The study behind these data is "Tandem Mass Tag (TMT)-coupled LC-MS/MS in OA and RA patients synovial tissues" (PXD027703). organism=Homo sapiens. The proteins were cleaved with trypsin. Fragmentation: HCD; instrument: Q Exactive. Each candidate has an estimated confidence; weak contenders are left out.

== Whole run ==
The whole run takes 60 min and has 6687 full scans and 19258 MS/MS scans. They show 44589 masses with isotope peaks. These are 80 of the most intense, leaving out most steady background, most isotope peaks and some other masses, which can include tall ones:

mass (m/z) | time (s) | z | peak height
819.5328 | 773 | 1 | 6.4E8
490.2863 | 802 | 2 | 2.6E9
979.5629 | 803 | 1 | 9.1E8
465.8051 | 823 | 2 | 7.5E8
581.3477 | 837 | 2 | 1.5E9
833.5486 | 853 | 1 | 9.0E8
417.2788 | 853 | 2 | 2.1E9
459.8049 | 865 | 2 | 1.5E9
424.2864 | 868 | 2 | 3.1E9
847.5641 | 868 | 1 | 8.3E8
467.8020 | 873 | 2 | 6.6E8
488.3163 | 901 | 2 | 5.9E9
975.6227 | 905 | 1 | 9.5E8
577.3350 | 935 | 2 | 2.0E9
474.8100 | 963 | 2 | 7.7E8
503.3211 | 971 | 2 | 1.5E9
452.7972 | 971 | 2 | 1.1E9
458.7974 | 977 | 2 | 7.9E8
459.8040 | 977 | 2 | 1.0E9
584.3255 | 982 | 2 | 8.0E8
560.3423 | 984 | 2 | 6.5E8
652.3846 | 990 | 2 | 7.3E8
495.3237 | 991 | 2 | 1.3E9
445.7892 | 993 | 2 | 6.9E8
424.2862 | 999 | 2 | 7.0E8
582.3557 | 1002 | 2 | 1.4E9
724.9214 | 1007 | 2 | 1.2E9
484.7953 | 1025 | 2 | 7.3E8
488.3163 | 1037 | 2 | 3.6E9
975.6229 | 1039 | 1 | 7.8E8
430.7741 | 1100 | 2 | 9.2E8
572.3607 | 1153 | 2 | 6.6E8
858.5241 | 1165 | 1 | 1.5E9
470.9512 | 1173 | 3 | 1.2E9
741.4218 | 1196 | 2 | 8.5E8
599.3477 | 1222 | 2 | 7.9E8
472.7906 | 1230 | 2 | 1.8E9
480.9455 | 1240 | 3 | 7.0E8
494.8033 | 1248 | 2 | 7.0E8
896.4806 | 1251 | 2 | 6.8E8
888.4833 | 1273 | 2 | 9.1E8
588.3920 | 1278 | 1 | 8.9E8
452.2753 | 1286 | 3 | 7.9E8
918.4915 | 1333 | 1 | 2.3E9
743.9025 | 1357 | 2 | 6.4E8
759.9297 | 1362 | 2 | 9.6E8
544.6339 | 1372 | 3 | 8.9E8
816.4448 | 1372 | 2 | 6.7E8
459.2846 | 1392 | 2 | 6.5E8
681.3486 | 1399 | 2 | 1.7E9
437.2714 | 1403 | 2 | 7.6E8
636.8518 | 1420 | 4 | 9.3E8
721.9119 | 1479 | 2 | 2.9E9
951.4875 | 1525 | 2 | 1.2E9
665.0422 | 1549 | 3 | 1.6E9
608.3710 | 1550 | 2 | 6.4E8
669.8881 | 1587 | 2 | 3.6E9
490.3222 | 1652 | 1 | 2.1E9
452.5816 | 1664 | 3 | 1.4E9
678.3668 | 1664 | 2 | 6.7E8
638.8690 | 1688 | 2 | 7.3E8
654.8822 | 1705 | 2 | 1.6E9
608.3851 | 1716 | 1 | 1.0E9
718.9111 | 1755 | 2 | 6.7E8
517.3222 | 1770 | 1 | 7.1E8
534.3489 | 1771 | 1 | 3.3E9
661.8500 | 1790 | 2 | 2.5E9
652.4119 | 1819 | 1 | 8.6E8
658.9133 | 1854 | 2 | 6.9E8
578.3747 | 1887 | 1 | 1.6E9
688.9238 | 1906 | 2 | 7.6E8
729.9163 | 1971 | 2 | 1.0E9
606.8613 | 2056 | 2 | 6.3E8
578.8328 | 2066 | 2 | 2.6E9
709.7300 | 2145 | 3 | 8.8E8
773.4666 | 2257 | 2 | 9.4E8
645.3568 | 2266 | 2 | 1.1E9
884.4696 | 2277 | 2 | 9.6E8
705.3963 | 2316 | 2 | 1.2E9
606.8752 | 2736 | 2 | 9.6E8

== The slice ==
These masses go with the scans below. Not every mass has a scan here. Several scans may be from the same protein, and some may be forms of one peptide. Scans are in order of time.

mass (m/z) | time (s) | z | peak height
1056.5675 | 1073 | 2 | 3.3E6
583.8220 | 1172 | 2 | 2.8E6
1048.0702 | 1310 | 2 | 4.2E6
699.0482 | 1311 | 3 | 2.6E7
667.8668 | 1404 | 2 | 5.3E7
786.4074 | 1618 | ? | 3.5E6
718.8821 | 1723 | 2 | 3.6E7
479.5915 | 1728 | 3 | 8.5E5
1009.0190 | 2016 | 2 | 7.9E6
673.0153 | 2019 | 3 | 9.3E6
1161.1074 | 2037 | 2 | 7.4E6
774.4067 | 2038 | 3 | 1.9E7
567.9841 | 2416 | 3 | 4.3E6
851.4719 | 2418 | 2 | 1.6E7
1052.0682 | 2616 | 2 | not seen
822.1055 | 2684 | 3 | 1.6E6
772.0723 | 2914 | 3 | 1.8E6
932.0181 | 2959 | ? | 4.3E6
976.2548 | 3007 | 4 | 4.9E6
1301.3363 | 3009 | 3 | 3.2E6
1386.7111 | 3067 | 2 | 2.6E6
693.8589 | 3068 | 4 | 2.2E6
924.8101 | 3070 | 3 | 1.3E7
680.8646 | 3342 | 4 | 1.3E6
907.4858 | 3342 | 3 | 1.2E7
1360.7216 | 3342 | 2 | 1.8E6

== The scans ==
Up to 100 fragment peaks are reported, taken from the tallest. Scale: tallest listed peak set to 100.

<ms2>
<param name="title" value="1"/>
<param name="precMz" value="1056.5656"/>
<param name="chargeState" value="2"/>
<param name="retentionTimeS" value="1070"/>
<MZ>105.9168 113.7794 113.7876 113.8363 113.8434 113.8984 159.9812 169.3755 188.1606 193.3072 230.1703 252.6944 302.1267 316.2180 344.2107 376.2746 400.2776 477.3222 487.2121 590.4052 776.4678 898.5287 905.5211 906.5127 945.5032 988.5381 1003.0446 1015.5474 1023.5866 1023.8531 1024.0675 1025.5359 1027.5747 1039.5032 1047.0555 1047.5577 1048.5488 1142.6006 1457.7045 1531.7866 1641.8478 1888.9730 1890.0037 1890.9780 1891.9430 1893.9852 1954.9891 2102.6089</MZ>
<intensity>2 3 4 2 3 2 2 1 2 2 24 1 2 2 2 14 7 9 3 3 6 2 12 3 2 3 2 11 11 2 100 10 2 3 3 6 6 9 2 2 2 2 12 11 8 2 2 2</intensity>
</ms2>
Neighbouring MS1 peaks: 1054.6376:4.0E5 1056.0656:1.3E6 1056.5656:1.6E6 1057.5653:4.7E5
Assignment: (+229.16)-NM(+15.99)NK(+229.16)EDEGEITK(+229.16) selected as M+1
Estimated confidence: 0.90
Interpreted peaks: 230.1703 cleaved tag, 316.2180 a1, 344.2107 b1, 376.2746 y1, 477.3222 y2, 590.4052 y3, 776.4678 y5, 1024.0675 prec-CH4SO²⁺, 1047.0555 prec-H2O²⁺, 1047.5577 prec-NH3²⁺

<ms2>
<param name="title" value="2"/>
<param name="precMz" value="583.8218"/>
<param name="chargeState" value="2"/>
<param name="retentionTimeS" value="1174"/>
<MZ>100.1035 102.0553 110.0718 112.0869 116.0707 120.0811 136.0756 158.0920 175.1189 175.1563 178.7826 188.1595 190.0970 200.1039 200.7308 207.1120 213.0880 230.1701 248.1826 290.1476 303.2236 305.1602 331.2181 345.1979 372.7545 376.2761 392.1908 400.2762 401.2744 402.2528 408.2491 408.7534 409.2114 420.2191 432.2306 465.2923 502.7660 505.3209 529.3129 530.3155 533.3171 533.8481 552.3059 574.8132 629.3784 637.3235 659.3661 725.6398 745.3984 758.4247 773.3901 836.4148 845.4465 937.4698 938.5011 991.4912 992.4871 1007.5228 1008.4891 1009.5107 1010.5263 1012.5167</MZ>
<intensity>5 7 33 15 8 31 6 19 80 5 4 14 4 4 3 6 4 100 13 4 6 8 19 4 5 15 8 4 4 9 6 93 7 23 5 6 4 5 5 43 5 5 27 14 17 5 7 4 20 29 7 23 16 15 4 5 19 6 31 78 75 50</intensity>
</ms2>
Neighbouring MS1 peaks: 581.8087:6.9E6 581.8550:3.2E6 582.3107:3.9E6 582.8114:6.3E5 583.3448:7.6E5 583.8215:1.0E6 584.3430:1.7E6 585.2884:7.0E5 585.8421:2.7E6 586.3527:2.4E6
Assignment: (+229.16)-TAQVESFR
Estimated confidence: 0.99
Interpreted peaks: 102.0553 E immonium, 112.0869 R-NH3 immonium, 120.0811 F immonium, 158.0920 y1-NH3, 175.1189 y1, 230.1701 cleaved tag, 303.2236 a1, 305.1602 y2-NH3, 331.2181 b1, 392.1908 y3-NH3, 402.2528 b2, 409.2114 y3, 530.3155 b3, 574.8132 prec-H2O²⁺, 629.3784 b4, 637.3235 y5, 758.4247 b5, 836.4148 y7, 845.4465 b6

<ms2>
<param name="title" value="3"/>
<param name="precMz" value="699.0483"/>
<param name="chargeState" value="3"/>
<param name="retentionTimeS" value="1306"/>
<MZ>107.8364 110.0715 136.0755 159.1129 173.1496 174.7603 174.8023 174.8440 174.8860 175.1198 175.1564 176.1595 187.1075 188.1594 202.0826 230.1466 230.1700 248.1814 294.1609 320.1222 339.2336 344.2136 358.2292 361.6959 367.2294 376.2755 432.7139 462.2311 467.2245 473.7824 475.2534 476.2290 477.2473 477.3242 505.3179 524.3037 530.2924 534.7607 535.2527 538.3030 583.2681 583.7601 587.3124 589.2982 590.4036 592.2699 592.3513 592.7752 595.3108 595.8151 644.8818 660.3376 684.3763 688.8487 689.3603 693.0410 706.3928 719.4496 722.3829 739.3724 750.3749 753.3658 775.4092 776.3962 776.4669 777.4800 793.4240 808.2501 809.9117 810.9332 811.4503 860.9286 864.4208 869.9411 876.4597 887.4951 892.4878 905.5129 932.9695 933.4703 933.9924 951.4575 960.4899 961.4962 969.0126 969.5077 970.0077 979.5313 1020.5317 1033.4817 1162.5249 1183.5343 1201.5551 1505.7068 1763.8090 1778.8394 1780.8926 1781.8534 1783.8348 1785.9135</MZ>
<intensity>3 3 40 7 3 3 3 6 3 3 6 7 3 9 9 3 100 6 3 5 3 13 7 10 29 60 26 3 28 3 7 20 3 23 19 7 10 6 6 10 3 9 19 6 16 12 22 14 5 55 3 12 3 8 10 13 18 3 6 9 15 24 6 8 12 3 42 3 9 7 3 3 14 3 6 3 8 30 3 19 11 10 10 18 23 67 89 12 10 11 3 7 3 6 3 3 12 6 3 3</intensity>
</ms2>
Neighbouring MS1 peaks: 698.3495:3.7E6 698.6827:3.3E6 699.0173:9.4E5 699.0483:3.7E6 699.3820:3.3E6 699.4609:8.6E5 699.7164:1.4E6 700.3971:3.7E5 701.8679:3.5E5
Assignment: (+229.16)-NMNK(+229.16)EDEGEITK(+229.16)
Estimated confidence: 0.99
Interpreted peaks: 230.1700 cleaved tag, 344.2136 b1, 376.2755 y1, 473.7824 b4²⁺, 475.2534 b2, 477.3242 y2, 538.3030 b5²⁺, 589.2982 b3, 590.4036 y3, 595.8151 b6²⁺, 660.3376 b7²⁺, 688.8487 b8²⁺, 693.0410 prec-H2O³⁺, 719.4496 y4, 753.3658 b9²⁺, 776.4669 y5, 809.9117 b10²⁺, 876.4597 y11²⁺, 887.4951 y6-H2O, 905.5129 y6, 1020.5317 y7
Probable second peptide in the scan: (+229.16)-HYGYNSYSVSNSEK(+229.16) (3+), giving 505.3179 y2, 530.2924 b2, 587.3124 b3, 592.3513 y3, 706.3928 y4, 750.3749 b4, 793.4240 y5, 864.4208 b5, 892.4878 y6, 951.4575 b6, 979.5313 y7

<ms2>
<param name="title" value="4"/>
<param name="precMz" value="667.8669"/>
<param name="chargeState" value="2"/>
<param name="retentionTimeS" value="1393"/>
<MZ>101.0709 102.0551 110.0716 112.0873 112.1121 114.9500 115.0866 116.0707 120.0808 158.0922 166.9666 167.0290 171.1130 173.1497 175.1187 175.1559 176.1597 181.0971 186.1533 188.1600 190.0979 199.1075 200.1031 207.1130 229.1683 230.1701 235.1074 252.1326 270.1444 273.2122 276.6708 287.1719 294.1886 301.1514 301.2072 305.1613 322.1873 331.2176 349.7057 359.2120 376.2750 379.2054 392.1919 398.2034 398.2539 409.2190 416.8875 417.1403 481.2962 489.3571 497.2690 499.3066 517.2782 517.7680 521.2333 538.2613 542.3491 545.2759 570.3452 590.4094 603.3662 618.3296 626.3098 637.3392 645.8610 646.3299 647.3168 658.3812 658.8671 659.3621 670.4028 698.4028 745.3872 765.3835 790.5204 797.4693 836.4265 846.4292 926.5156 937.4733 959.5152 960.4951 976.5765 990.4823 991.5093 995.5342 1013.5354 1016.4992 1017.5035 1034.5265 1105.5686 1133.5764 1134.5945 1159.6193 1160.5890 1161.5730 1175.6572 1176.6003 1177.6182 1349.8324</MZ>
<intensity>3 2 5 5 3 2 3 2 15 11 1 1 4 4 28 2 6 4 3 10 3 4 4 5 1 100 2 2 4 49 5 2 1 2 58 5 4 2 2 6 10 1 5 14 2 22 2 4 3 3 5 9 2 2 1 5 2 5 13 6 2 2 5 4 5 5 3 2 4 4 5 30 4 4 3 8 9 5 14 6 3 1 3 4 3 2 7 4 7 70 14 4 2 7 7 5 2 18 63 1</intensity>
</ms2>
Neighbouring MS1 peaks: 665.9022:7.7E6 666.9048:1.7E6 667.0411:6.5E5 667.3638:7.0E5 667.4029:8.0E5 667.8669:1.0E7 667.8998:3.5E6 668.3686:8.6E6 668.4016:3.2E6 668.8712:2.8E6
Against scan 2, this peptide measures about 168.09 Da heavier. Shared peaks include that scan's y1, y3 and y7. Moved by the same mass: scan 2's b1 to 499.3066 (b3 here), b2 to 570.3452 (b4 here), b3 to 698.4028 (b5 here), b4 to 797.4693 (b6 here), b5 to 926.5156 (b7 here).
Assignment: (+229.16)-APTAQVESFR
Estimated confidence: 0.99
Interpreted peaks: 101.0709 Q immonium, 102.0551 E immonium, 112.0873 R-NH3 immonium, 120.0808 F immonium, 158.0922 y1-NH3, 171.1130 internal PT-CO, 175.1187 y1, 181.0971 internal PT-H2O, 199.1075 internal PT, 200.1031 internal AQ, 207.1130 internal SF-CO, 230.1701 cleaved tag, 235.1074 internal SF, 252.1326 internal PTA-H2O, 270.1444 internal PTA, 273.2122 a1, 301.1514 internal TAQ, 301.2072 b1, 305.1613 y2-NH3, 322.1873 y2, 392.1919 y3-NH3, 398.2034 internal PTAQ, 409.2190 y3, 481.2962 b3-H2O, 497.2690 internal PTAQV, 499.3066 b3, 517.7680 y9²⁺, 521.2333 y4-NH3, 538.2613 y4, 542.3491 a4, 570.3452 b4, 626.3098 internal PTAQVE, 658.8671 prec-H2O²⁺, 698.4028 b5, 765.3835 y6, 797.4693 b6, 836.4265 y7, 926.5156 b7, 937.4733 y8, 995.5342 b8-H2O, 1017.5035 y9-NH3, 1034.5265 y9

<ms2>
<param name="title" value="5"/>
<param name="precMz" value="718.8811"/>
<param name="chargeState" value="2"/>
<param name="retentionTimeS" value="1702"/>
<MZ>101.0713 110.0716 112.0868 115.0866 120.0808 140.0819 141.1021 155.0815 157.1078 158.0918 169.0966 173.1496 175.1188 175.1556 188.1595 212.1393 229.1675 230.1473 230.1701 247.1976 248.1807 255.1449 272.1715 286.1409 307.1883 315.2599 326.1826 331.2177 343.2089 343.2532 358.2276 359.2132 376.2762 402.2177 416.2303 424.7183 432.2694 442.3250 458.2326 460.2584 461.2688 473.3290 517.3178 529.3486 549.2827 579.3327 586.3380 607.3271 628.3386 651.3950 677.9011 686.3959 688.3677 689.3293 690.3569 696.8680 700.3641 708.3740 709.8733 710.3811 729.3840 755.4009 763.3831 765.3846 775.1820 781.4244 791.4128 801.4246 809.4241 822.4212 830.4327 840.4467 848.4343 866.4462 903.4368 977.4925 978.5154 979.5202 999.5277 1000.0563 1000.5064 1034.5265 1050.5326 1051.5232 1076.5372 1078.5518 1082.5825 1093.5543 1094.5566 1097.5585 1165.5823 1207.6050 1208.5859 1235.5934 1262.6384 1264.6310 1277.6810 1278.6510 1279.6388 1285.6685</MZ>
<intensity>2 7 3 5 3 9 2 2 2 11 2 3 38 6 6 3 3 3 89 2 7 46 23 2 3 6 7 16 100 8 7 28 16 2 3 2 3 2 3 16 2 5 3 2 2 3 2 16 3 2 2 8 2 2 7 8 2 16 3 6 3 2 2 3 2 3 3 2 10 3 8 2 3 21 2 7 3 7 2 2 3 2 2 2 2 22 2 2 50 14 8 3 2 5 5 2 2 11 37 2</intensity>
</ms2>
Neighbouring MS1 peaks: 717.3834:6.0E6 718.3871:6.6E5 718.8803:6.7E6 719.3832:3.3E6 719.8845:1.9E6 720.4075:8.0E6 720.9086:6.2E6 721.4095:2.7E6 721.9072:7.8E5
Assignment: (+229.16)-ETFTTGLDAPR
Estimated confidence: 0.99
Interpreted peaks: 112.0868 R-NH3 immonium, 120.0808 F immonium, 141.1021 internal AP-CO, 157.1078 y1-H2O, 158.0918 y1-NH3, 169.0966 internal AP, 175.1188 y1, 230.1701 cleaved tag, 255.1449 y2-NH3, 272.1715 y2, 286.1409 internal GLD, 326.1826 y3-NH3, 331.2177 a1, 343.2089 y3, 359.2132 b1, 432.2694 a2, 458.2326 y4, 460.2584 b2, 579.3327 a3, 607.3271 b3, 628.3386 y6, 690.3569 b4-H2O, 708.3740 b4, 709.8733 prec-H2O²⁺, 710.3811 prec-NH3²⁺, 729.3840 y7, 781.4244 a5, 791.4128 b5-H2O, 809.4241 b5, 830.4327 y8, 848.4343 b6-H2O, 866.4462 b6, 977.4925 y9, 979.5202 b7, 1076.5372 b8-H2O, 1078.5518 y10, 1094.5566 b8, 1165.5823 b9, 1262.6384 b10

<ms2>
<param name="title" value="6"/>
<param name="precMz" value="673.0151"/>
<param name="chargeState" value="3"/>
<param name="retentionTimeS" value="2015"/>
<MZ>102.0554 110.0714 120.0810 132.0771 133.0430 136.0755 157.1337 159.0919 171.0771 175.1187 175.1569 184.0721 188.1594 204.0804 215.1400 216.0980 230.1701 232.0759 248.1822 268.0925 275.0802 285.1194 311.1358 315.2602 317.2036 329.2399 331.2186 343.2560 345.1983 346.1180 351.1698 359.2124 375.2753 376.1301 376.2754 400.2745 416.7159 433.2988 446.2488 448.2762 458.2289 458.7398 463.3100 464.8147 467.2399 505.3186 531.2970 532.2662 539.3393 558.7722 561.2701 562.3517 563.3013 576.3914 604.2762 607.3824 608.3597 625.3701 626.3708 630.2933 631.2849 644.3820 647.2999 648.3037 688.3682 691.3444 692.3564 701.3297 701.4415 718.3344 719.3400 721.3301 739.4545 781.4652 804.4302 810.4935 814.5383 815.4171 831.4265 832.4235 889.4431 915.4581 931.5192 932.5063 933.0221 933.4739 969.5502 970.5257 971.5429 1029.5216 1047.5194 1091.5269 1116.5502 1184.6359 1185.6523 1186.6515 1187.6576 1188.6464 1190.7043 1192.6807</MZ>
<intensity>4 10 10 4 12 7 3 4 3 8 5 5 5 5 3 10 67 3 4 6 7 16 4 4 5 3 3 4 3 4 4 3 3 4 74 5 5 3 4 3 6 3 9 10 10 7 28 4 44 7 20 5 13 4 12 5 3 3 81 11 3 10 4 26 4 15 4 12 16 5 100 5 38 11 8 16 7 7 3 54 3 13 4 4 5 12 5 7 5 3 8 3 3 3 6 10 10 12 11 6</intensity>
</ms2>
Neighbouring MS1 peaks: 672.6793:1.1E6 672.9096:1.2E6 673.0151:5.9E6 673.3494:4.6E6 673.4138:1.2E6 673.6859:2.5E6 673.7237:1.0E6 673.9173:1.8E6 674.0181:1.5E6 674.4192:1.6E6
Assignment: (+229.16)-DTDSAITNC(+57.02)ALSYK(+229.16)
Estimated confidence: 0.99
Interpreted peaks: 133.0430 C(cam) immonium, 136.0755 Y immonium, 204.0804 internal C(+57.02)A-CO, 215.1400 internal IT, 216.0980 internal TN, 230.1701 cleaved tag, 232.0759 internal C(+57.02)A, 275.0802 internal NC(+57.02), 317.2036 a1, 345.1983 b1, 346.1180 internal NC(+57.02)A, 376.1301 internal TNC(+57.02), 376.2754 y1, 446.2488 b2, 539.3393 y2, 561.2701 b3, 608.3597 y3-H2O, 626.3708 y3, 630.2933 b4-H2O, 648.3037 b4, 691.3444 a5, 701.3297 b5-H2O, 719.3400 b5, 739.4545 y4, 804.4302 a6, 810.4935 y5, 832.4235 b6, 915.4581 b7-H2O, 933.4739 b7, 970.5257 y6, 1047.5194 b8

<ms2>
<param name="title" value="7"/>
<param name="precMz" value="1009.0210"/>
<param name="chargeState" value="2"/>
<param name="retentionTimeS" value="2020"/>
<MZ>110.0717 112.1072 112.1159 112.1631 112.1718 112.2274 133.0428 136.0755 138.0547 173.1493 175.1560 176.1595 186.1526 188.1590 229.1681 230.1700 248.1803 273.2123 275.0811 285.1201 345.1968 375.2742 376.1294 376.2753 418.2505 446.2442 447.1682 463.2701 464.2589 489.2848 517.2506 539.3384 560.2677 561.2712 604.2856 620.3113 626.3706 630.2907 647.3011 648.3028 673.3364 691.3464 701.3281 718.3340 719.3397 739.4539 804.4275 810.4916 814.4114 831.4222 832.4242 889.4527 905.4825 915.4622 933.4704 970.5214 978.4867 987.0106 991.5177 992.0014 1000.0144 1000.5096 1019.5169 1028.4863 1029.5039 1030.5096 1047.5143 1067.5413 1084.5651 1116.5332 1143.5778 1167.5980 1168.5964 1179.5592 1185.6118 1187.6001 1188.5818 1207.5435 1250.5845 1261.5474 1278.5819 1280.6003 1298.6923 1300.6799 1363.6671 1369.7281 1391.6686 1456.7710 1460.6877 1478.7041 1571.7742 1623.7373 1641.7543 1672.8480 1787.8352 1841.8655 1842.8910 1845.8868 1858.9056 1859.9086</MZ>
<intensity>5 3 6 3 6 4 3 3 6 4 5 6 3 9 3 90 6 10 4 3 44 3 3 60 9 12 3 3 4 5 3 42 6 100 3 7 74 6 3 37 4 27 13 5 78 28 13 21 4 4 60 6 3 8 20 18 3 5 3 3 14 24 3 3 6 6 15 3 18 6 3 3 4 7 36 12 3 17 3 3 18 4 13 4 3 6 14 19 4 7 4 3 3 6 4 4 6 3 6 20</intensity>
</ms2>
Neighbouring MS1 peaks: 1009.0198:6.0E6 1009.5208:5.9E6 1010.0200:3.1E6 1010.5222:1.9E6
Same neutral mass as scan 6, in a different charge state and at about the same time. The peaks in common include that scan's b7, b8, y1, y2, y3, y4, y5 and y6.
Assignment: (+229.16)-DTDSAITNC(+57.02)ALSYK(+229.16)
Estimated confidence: 0.99
Interpreted peaks: 133.0428 C(cam) immonium, 136.0755 Y immonium, 230.1700 cleaved tag, 275.0811 internal NC(+57.02), 345.1968 b1, 376.1294 internal TNC(+57.02), 376.2753 y1, 418.2505 a2, 446.2442 b2, 447.1682 internal TNC(+57.02)A, 539.3384 y2, 561.2712 b3, 620.3113 a4, 626.3706 y3, 630.2907 b4-H2O, 648.3028 b4, 691.3464 a5, 701.3281 b5-H2O, 719.3397 b5, 739.4539 y4, 804.4275 a6, 810.4916 y5, 814.4114 b6-H2O, 832.4242 b6, 905.4825 a7, 915.4622 b7-H2O, 933.4704 b7, 970.5214 y6, 1000.0144 prec-H2O²⁺, 1000.5096 prec-NH3²⁺, 1019.5169 a8, 1029.5039 b8-H2O, 1030.5096 b8-H2O+i, 1047.5143 b8, 1067.5413 y7-NH3, 1084.5651 y7, 1167.5980 y8-H2O, 1168.5964 y8-H2O+i, 1185.6118 y8, 1207.5435 b9, 1250.5845 a10, 1261.5474 b10-NH3, 1278.5819 b10, 1298.6923 y9, 1363.6671 a11, 1369.7281 y10, 1391.6686 b11, 1456.7710 y11, 1460.6877 b12-H2O, 1478.7041 b12, 1623.7373 b13-H2O, 1641.7543 b13, 1672.8480 y13

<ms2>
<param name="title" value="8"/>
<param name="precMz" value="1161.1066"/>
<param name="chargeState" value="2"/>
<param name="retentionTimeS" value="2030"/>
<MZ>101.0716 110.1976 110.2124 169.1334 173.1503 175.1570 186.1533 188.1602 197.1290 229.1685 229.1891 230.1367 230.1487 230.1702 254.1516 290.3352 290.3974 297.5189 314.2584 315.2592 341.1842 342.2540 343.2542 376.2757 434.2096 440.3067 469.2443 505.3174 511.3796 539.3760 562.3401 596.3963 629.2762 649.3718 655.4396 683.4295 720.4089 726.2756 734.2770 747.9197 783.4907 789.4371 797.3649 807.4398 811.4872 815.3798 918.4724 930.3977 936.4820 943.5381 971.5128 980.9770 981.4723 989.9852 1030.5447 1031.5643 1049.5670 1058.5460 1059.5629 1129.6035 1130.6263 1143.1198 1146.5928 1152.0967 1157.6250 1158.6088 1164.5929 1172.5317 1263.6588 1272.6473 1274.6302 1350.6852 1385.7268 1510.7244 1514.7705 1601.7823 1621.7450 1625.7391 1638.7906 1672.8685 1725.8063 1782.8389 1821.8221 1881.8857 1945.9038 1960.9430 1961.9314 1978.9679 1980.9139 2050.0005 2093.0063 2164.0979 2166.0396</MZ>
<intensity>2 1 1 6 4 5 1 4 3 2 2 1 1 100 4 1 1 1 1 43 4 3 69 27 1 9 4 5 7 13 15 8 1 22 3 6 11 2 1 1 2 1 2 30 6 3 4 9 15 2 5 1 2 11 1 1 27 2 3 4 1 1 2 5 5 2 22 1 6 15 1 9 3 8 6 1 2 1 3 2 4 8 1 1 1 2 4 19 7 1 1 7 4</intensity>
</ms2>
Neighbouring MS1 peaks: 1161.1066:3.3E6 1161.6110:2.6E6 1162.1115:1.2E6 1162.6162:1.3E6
Assignment: (+229.16)-LPVGSQC(+57.02)SVDLESASGEK(+229.16)
Estimated confidence: 0.99
Interpreted peaks: 101.0716 Q immonium, 169.1334 internal PV-CO, 197.1290 internal PV, 230.1702 cleaved tag, 254.1516 internal PVG, 315.2592 a1, 341.1842 internal PVGS, 343.2542 b1, 376.2757 y1, 440.3067 b2, 505.3174 y2, 511.3796 a3, 539.3760 b3, 562.3401 y3, 596.3963 b4, 649.3718 y4, 683.4295 b5, 720.4089 y5, 783.4907 a6, 789.4371 y6-H2O, 807.4398 y6, 811.4872 b6, 918.4724 y7-H2O, 936.4820 y7, 971.5128 b7, 980.9770 y17-H2O²⁺, 981.4723 y17-NH3²⁺, 989.9852 y17²⁺, 1031.5643 y8-H2O, 1049.5670 y8, 1058.5460 b8, 1146.5928 y9-H2O, 1152.0967 prec-H2O²⁺, 1157.6250 b9, 1164.5929 y9, 1263.6588 y10, 1272.6473 b10, 1350.6852 y11, 1385.7268 b11, 1510.7244 y12, 1514.7705 b12, 1621.7450 y13-NH3, 1638.7906 y13, 1725.8063 y14, 1782.8389 y15, 1960.9430 y17-H2O, 1961.9314 y17-NH3, 1978.9679 y17

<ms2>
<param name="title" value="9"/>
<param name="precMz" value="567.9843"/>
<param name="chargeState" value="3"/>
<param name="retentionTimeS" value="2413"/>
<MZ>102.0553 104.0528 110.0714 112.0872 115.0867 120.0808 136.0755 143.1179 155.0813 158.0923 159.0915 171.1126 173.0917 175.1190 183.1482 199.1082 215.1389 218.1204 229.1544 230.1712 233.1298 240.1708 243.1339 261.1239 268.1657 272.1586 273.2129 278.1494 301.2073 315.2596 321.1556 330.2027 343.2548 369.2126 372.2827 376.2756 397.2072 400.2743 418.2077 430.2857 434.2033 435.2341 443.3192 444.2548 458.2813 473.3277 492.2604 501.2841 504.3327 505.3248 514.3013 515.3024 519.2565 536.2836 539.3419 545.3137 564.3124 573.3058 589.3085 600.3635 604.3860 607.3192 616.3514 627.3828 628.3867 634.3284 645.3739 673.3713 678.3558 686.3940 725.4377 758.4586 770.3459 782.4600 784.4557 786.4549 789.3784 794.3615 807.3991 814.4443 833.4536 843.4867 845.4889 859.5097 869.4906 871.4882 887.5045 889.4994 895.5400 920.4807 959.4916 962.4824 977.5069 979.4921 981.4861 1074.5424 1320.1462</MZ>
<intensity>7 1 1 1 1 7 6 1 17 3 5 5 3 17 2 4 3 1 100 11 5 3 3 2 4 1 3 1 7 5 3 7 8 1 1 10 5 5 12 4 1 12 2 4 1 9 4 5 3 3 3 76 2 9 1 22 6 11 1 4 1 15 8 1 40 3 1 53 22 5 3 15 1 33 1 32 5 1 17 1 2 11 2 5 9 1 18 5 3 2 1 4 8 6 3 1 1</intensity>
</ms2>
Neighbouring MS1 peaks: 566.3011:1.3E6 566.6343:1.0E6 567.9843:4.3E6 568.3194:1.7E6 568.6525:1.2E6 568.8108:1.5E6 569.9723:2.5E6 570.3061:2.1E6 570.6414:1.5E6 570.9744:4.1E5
Assignment: (+229.16)-AVDIPGLEAATPYR
Estimated confidence: 0.99
Interpreted peaks: 102.0553 E immonium, 112.0872 R-NH3 immonium, 136.0755 Y immonium, 158.0923 y1-NH3, 175.1190 y1, 218.1204 y3²⁺, 230.1712 cleaved tag, 268.1657 internal IPG, 273.2129 a1, 301.2073 b1, 321.1556 y2-NH3, 372.2827 a2, 397.2072 internal PGLE, 400.2743 b2, 418.2077 y3-NH3, 435.2341 y3, 515.3024 b3, 519.2565 y4-NH3, 536.2836 y4, 589.3085 y5-H2O, 607.3192 y5, 628.3867 b4, 678.3558 y6, 725.4377 b5, 782.4600 b6, 807.3991 y7, 895.5400 b7, 920.4807 y8, 959.4916 y9-H2O, 977.5069 y9
Probable second peptide in the scan: (+229.16)-IDDIFER (2+), giving 458.2813 b2, 564.3124 y4, 573.3058 b3, 686.3940 b4, 794.3615 y6

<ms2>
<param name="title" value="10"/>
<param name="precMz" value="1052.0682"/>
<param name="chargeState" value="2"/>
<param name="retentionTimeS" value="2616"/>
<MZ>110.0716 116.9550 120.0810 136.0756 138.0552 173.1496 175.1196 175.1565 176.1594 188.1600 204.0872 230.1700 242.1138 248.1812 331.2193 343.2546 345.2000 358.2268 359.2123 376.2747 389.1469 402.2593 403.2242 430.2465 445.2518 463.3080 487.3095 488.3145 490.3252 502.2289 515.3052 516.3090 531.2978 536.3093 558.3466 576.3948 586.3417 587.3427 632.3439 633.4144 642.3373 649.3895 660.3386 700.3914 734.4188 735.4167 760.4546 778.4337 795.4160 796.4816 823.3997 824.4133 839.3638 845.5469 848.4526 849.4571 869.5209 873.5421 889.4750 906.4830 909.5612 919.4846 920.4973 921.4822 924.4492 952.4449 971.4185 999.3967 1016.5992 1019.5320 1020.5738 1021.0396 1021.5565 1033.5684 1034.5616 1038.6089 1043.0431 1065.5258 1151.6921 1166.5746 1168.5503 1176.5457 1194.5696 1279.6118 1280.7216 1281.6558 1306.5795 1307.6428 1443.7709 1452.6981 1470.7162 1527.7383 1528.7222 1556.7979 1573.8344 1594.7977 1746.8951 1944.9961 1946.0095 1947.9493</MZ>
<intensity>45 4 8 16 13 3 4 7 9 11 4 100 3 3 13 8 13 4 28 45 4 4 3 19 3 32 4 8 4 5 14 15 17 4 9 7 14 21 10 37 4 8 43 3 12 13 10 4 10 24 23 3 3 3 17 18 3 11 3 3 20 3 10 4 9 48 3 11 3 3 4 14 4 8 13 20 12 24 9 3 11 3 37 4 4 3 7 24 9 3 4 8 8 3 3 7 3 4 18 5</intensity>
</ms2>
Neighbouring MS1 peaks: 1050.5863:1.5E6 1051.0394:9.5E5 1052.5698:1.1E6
Assignment: (+229.16)-EATEYEIELYGISK(+229.16)
Estimated confidence: 0.99
Interpreted peaks: 136.0756 Y immonium, 230.1700 cleaved tag, 331.2193 a1, 359.2123 b1, 376.2747 y1, 402.2593 a2, 430.2465 b2, 463.3080 y2, 531.2978 b3, 576.3948 y3, 632.3439 y9-NH3²⁺, 633.4144 y4, 642.3373 b4-H2O, 660.3386 b4, 796.4816 y5, 823.3997 b5, 909.5612 y6, 924.4492 a6, 952.4449 b6, 1020.5738 y7-H2O, 1038.6089 y7, 1043.0431 prec-H2O²⁺, 1065.5258 b7, 1151.6921 y8, 1166.5746 a8, 1176.5457 b8-H2O, 1194.5696 b8, 1280.7216 y9, 1307.6428 b9, 1443.7709 y10, 1452.6981 b10-H2O, 1470.7162 b10, 1527.7383 b11

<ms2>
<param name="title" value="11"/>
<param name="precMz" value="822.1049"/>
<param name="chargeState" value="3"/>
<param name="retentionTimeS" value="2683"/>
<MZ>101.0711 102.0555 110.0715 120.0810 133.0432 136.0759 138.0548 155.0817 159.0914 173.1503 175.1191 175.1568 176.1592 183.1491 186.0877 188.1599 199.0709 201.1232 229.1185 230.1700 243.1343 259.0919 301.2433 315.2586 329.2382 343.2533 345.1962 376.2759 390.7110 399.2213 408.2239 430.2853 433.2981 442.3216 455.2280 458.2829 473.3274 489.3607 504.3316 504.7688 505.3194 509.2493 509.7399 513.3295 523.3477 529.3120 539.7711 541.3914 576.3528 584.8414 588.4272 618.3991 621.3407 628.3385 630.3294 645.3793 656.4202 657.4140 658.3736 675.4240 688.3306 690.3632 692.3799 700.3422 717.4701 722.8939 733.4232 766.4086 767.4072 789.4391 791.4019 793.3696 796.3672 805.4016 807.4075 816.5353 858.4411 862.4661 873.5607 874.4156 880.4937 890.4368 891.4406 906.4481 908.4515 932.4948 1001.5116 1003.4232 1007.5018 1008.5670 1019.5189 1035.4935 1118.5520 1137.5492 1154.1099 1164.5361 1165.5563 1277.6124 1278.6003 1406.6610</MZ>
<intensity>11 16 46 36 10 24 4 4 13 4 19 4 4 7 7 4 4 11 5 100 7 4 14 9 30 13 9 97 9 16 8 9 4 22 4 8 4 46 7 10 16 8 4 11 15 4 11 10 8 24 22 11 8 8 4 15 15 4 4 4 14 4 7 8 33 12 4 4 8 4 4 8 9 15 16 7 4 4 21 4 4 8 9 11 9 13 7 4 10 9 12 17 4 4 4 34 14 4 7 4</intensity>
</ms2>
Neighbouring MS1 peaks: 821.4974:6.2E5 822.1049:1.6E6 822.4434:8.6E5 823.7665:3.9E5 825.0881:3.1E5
Assignment: (+229.16)-ISTNC(+57.02)TEELENAGVEVLK(+229.16)
Estimated confidence: 0.99
Interpreted peaks: 102.0555 E immonium, 133.0432 C(cam) immonium, 230.1700 cleaved tag, 315.2586 a1, 343.2533 b1, 376.2759 y1, 430.2853 b2, 489.3607 y2, 588.4272 y3, 645.3793 b4, 717.4701 y4, 805.4016 b5, 816.5353 y5, 873.5607 y6, 906.4481 b6, 1007.5018 a7, 1035.4935 b7, 1164.5361 b8, 1277.6124 b9, 1406.6610 b10

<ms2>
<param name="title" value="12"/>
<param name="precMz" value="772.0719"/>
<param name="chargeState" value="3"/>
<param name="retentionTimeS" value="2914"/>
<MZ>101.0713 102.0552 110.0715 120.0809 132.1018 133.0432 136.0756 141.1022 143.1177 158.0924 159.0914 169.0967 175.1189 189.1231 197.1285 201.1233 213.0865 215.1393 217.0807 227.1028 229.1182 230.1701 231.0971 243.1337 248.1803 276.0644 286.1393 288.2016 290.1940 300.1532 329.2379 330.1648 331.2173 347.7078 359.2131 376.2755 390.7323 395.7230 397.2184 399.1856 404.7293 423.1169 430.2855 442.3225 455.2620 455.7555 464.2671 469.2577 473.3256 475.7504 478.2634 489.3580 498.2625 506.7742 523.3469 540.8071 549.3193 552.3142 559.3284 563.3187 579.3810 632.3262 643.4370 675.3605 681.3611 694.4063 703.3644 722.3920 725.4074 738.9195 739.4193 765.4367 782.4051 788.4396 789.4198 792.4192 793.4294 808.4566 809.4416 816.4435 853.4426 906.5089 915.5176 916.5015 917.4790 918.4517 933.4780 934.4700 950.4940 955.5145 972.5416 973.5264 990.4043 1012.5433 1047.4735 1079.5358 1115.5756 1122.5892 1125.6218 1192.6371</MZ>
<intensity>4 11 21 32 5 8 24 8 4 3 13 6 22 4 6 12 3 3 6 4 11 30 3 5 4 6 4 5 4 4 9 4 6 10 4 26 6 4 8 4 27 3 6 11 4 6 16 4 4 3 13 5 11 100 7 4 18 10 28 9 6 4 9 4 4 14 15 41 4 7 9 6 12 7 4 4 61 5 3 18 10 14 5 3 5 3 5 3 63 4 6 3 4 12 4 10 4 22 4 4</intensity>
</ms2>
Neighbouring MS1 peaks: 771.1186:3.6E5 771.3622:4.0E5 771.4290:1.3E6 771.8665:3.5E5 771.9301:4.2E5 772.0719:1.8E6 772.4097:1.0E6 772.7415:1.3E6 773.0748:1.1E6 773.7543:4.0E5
Assignment: (+229.16)-TVEYALTDLEPATEYTLR
Estimated confidence: 0.99
Interpreted peaks: 102.0552 E immonium, 136.0756 Y immonium, 158.0924 y1-NH3, 175.1189 y1, 230.1701 cleaved tag, 288.2016 y2, 330.1648 internal LTD, 331.2173 b1, 399.1856 internal EPAT, 430.2855 b2, 475.7504 y8²⁺, 552.3142 y4, 559.3284 b3, 681.3611 y5, 722.3920 b4, 765.4367 a5, 782.4051 y6, 793.4294 b5, 853.4426 y7, 906.5089 b6, 950.4940 y8, 1079.5358 y9, 1122.5892 b8

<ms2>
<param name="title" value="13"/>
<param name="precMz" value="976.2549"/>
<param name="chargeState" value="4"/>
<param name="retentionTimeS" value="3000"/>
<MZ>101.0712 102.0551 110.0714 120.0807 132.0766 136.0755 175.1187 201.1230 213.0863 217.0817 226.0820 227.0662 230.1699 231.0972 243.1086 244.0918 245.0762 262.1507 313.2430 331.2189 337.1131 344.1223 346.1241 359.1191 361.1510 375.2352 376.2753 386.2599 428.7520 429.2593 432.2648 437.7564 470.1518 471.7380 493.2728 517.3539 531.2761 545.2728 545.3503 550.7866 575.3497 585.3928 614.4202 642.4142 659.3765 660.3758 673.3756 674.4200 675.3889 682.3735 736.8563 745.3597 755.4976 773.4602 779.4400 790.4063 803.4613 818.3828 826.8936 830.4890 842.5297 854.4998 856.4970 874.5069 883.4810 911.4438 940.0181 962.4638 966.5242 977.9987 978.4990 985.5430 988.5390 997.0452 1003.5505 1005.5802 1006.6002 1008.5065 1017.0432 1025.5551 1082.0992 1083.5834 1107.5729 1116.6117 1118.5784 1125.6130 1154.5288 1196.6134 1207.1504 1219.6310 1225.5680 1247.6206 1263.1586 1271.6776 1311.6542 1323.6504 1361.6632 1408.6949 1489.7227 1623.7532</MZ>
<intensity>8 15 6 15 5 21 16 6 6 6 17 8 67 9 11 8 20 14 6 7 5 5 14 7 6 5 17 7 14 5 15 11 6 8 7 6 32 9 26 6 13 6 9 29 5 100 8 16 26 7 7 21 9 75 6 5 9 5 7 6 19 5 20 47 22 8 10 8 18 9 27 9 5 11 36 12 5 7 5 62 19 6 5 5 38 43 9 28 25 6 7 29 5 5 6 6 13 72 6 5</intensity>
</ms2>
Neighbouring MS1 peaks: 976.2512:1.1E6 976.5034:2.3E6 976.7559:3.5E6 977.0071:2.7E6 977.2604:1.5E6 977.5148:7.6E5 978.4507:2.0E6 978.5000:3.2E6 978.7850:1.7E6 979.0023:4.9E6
Assignment: (+229.16)-TTIDLTEDENQYSIGNLK(+229.16)PDTEYEVSLISR
Estimated confidence: 0.99
Interpreted peaks: 101.0712 Q immonium, 102.0551 E immonium, 136.0755 Y immonium, 175.1187 y1, 201.1230 internal SI, 213.0863 internal PD, 217.0817 internal DT, 226.0820 internal EN-H2O, 227.0662 internal ED-H2O, 230.1699 cleaved tag, 231.0972 internal TE, 243.1086 internal NQ, 244.0918 internal EN, 245.0762 internal ED, 262.1507 y2, 331.2189 b1, 346.1241 internal TED, 359.1191 internal DEN, 375.2352 y3, 432.2648 b2, 517.3539 a3, 545.3503 b3, 575.3497 y5, 585.3928 internal NLK(+229.16), 642.4142 internal GNLK(+229.16), 660.3758 b4, 674.4200 y6, 773.4602 b5, 803.4613 y7, 856.4970 b6-H2O, 874.5069 b6, 883.4810 y13²⁺, 940.0181 y14²⁺, 966.5242 y8, 985.5430 b7-H2O, 988.5390 y15-NH3²⁺, 997.0452 y15²⁺, 1003.5505 b7, 1017.0432 y16-NH3²⁺, 1025.5551 y16²⁺, 1082.0992 y17²⁺, 1116.6117 y18-H2O²⁺, 1118.5784 b8, 1125.6130 y18²⁺, 1196.6134 y10, 1207.1504 y19²⁺, 1219.6310 a9, 1247.6206 b9, 1311.6542 y11, 1361.6632 b10, 1408.6949 y12, 1489.7227 b11

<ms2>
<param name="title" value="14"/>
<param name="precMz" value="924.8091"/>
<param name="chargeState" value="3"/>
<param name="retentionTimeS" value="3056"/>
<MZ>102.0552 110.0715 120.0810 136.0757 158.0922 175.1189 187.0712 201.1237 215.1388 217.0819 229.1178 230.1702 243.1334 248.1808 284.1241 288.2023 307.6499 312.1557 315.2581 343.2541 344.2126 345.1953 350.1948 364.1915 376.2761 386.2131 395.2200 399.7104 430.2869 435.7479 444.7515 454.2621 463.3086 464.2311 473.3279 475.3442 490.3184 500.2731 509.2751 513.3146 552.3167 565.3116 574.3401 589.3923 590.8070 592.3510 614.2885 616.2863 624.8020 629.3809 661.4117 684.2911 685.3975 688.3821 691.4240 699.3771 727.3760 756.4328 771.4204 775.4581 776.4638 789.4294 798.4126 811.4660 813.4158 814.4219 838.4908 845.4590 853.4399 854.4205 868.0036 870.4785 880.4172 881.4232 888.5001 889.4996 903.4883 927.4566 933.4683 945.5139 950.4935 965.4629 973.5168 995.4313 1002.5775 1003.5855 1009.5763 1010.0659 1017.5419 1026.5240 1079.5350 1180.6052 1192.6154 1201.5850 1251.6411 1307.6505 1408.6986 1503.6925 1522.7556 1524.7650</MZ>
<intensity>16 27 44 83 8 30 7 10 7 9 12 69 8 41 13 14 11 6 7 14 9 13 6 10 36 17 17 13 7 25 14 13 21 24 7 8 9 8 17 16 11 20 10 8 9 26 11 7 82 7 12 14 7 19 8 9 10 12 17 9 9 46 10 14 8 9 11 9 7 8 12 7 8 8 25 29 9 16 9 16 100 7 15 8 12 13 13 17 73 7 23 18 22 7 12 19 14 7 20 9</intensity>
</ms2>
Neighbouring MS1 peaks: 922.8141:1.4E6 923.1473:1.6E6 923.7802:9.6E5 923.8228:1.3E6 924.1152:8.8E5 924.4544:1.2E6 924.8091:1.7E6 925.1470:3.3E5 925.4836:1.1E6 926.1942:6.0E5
Against scan 12, the neutral mass is about 458.21 Da heavier. The peaks in common include scan 12's b2, y1, y2, y4, y7, y8 and y9. Shifted by that mass: scan 12's b1 to 789.4294 (b6 here), b3 to 1017.5419 (b8 here), b4 to 1180.6052 (b9 here), b5 to 1251.6411 (b10 here).
Assignment: (+229.16)-TVSGNTVEYALTDLEPATEYTLR
Estimated confidence: 0.99
Interpreted peaks: 102.0552 E immonium, 136.0757 Y immonium, 158.0922 y1-NH3, 175.1189 y1, 230.1702 cleaved tag, 288.2023 y2, 430.2869 b2, 552.3167 y4, 574.3401 b4, 688.3821 b5, 771.4204 b6-H2O, 789.4294 b6, 853.4399 y7, 888.5001 b7, 933.4683 y8-NH3, 950.4935 y8, 1017.5419 b8, 1079.5350 y9, 1180.6052 b9, 1192.6154 y10, 1251.6411 b10, 1307.6505 y11, 1408.6986 y12

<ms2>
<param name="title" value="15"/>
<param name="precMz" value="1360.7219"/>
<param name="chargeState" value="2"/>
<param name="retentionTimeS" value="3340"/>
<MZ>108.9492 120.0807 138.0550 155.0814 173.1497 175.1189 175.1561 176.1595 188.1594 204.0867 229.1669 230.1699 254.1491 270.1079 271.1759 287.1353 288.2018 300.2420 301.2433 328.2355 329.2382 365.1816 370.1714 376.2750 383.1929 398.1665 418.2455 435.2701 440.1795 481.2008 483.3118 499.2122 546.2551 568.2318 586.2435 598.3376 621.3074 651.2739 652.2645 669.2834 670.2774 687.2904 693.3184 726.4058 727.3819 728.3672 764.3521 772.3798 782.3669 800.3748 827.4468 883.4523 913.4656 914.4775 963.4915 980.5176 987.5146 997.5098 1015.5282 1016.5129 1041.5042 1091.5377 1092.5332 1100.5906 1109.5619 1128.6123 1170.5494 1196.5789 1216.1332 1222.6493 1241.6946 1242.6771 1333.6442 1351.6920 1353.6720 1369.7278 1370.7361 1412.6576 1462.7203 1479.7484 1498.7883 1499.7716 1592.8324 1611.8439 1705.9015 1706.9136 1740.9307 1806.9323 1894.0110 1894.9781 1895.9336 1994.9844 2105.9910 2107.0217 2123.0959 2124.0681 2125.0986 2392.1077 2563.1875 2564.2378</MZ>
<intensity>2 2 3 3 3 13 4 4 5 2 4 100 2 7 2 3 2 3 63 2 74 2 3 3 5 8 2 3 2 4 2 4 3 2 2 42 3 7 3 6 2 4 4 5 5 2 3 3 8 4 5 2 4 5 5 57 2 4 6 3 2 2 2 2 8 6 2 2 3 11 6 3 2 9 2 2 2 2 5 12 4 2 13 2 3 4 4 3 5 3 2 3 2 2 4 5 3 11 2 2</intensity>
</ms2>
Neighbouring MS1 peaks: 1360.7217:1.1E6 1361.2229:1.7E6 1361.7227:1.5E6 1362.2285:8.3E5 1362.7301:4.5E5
Assignment: (+229.16)-VPGDQTSTIIQELEPGVEYFIR
Estimated confidence: 0.99
Interpreted peaks: 120.0807 F immonium, 155.0814 internal PG, 175.1189 y1, 230.1699 cleaved tag, 254.1491 internal PGV, 270.1079 internal PGD, 271.1759 y2-NH3, 288.2018 y2, 301.2433 a1, 329.2382 b1, 383.1929 internal EPGV, 398.1665 internal PGDQ, 418.2455 y3-NH3, 435.2701 y3, 440.1795 internal EYF, 483.3118 b3, 499.2122 internal PGDQT, 546.2551 internal PGVEY, 586.2435 internal PGDQTS, 598.3376 b4, 726.4058 b5, 727.3819 y5, 827.4468 b6, 883.4523 y7, 914.4775 b7, 963.4915 y8-NH3, 980.5176 y8, 997.5098 b8-H2O, 1015.5282 b8, 1091.5377 y9-H2O, 1092.5332 y9-NH3, 1109.5619 y9, 1128.6123 b9, 1222.6493 y10, 1241.6946 b10, 1351.6920 y11, 1369.7278 b11, 1370.7361 b11+i, 1462.7203 y12-NH3, 1479.7484 y12, 1498.7883 b12, 1592.8324 y13, 1705.9015 y14, 1706.9136 y14+i, 1740.9307 b14, 1806.9323 y15, 1894.0110 y16, 1894.9781 b16, 2123.0959 b18

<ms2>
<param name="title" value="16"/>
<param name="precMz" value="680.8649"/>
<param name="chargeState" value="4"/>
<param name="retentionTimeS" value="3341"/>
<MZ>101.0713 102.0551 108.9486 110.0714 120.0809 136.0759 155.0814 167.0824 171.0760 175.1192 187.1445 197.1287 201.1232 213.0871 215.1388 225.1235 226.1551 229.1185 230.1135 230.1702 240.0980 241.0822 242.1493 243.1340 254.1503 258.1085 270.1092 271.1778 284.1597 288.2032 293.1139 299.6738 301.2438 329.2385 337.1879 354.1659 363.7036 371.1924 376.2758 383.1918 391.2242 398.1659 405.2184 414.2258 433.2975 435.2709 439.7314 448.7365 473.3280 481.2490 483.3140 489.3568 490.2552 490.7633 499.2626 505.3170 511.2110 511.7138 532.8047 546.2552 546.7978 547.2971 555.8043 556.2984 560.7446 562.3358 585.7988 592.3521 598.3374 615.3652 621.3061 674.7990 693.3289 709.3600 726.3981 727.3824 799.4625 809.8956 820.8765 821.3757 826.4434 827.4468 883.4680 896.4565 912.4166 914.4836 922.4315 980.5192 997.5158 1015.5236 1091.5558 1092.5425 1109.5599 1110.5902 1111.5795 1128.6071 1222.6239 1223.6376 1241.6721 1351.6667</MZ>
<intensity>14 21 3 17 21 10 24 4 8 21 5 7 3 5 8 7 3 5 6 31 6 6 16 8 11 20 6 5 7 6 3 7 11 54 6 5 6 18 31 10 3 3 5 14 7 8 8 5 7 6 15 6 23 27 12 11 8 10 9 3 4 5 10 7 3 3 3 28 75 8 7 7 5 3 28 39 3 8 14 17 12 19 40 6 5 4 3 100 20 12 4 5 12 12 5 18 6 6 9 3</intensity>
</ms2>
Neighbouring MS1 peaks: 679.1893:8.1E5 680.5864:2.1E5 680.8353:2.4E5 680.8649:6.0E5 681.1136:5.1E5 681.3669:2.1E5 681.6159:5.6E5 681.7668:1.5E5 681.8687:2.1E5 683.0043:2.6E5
The same neutral mass as scan 15, at another charge and at about the same time. The peaks in common include scan 15's b9, y1, y2, y3, y5, y7, y8 and y9.
Assignment: (+229.16)-VPGDQTSTIIQELEPGVEYFIR
Estimated confidence: 0.99
Interpreted peaks: 101.0713 Q immonium, 102.0551 E immonium, 120.0809 F immonium, 136.0759 Y immonium, 155.0814 internal PG, 175.1192 y1, 187.1445 internal TI-CO, 197.1287 internal TI-H2O, 201.1232 internal VE-CO, 215.1388 internal TI, 225.1235 internal EL-H2O, 229.1185 internal VE, 230.1135 internal QT, 230.1702 cleaved tag, 240.0980 internal QE-H2O, 242.1493 internal IQ, 243.1340 internal EL, 254.1503 internal PGV, 258.1085 internal QE, 270.1092 internal PGD, 271.1778 y2-NH3, 288.2032 y2, 293.1139 internal EY, 299.6738 y4²⁺, 301.2438 a1, 329.2385 b1, 371.1924 internal IQE, 383.1918 internal EPGV, 398.1659 internal PGDQ, 405.2184 y6-NH3²⁺, 435.2709 y3, 483.3140 b3, 490.7633 y8²⁺, 546.2552 internal PGVEY, 598.3374 b4, 693.3289 internal PGVEYF, 726.3981 b5, 727.3824 y5, 826.4434 y6, 827.4468 b6, 883.4680 y7, 896.4565 b7-H2O, 914.4836 b7, 980.5192 y8, 997.5158 b8-H2O, 1015.5236 b8, 1091.5558 y9-H2O, 1092.5425 y9-NH3, 1109.5599 y9, 1110.5902 b9-H2O, 1111.5795 b9-NH3, 1128.6071 b9

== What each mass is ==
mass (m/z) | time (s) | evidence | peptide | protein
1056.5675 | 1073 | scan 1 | (+229.16)-NM(+15.99)NK(+229.16)EDEGEITK(+229.16) selected as M+1 | TNC
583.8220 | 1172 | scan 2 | (+229.16)-TAQVESFR | TNC
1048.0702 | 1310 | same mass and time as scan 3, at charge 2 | (+229.16)-NMNK(+229.16)EDEGEITK(+229.16) | TNC
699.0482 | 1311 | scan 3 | (+229.16)-NMNK(+229.16)EDEGEITK(+229.16) | TNC
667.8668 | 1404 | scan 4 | (+229.16)-APTAQVESFR | TNC
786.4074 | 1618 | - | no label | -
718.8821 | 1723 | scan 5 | (+229.16)-ETFTTGLDAPR | TNC
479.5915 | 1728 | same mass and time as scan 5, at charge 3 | (+229.16)-ETFTTGLDAPR | TNC
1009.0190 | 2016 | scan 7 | (+229.16)-DTDSAITNC(+57.02)ALSYK(+229.16) | TNC
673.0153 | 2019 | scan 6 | (+229.16)-DTDSAITNC(+57.02)ALSYK(+229.16) | TNC
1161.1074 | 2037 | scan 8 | (+229.16)-LPVGSQC(+57.02)SVDLESASGEK(+229.16) | TNC
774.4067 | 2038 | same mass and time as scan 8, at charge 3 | (+229.16)-LPVGSQC(+57.02)SVDLESASGEK(+229.16) | TNC
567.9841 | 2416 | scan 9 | (+229.16)-AVDIPGLEAATPYR | TNC
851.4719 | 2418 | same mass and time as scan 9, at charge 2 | (+229.16)-AVDIPGLEAATPYR | TNC
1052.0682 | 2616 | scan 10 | (+229.16)-EATEYEIELYGISK(+229.16) | TNC
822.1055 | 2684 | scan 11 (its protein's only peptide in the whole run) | (+229.16)-ISTNC(+57.02)TEELENAGVEVLK(+229.16) | GSR (rests on one peptide)
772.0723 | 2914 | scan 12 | (+229.16)-TVEYALTDLEPATEYTLR | TNC
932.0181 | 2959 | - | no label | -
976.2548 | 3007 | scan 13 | (+229.16)-TTIDLTEDENQYSIGNLK(+229.16)PDTEYEVSLISR | TNC
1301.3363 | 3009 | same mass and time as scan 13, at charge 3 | (+229.16)-TTIDLTEDENQYSIGNLK(+229.16)PDTEYEVSLISR | TNC
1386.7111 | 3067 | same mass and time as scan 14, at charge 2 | (+229.16)-TVSGNTVEYALTDLEPATEYTLR | TNC
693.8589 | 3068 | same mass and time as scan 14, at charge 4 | (+229.16)-TVSGNTVEYALTDLEPATEYTLR | TNC
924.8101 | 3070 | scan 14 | (+229.16)-TVSGNTVEYALTDLEPATEYTLR | TNC
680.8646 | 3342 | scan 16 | (+229.16)-VPGDQTSTIIQELEPGVEYFIR | TNC
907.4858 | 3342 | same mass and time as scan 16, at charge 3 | (+229.16)-VPGDQTSTIIQELEPGVEYFIR | TNC
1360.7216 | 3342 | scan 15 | (+229.16)-VPGDQTSTIIQELEPGVEYFIR | TNC

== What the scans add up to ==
- Scans 1, 2, 3, 4, 5, 6, 7, 8, 9, 10, 12, 13, 14, 15 and 16: 12 peptides of Tenascin (TNC, P24821). These scans cover residues 58-75, 670-691, 748-759, 847-876, 887-897, 1401-1414, 1682-1695, 1732-1741, 1844-1866 and 2128-2141 of its 2201 residues.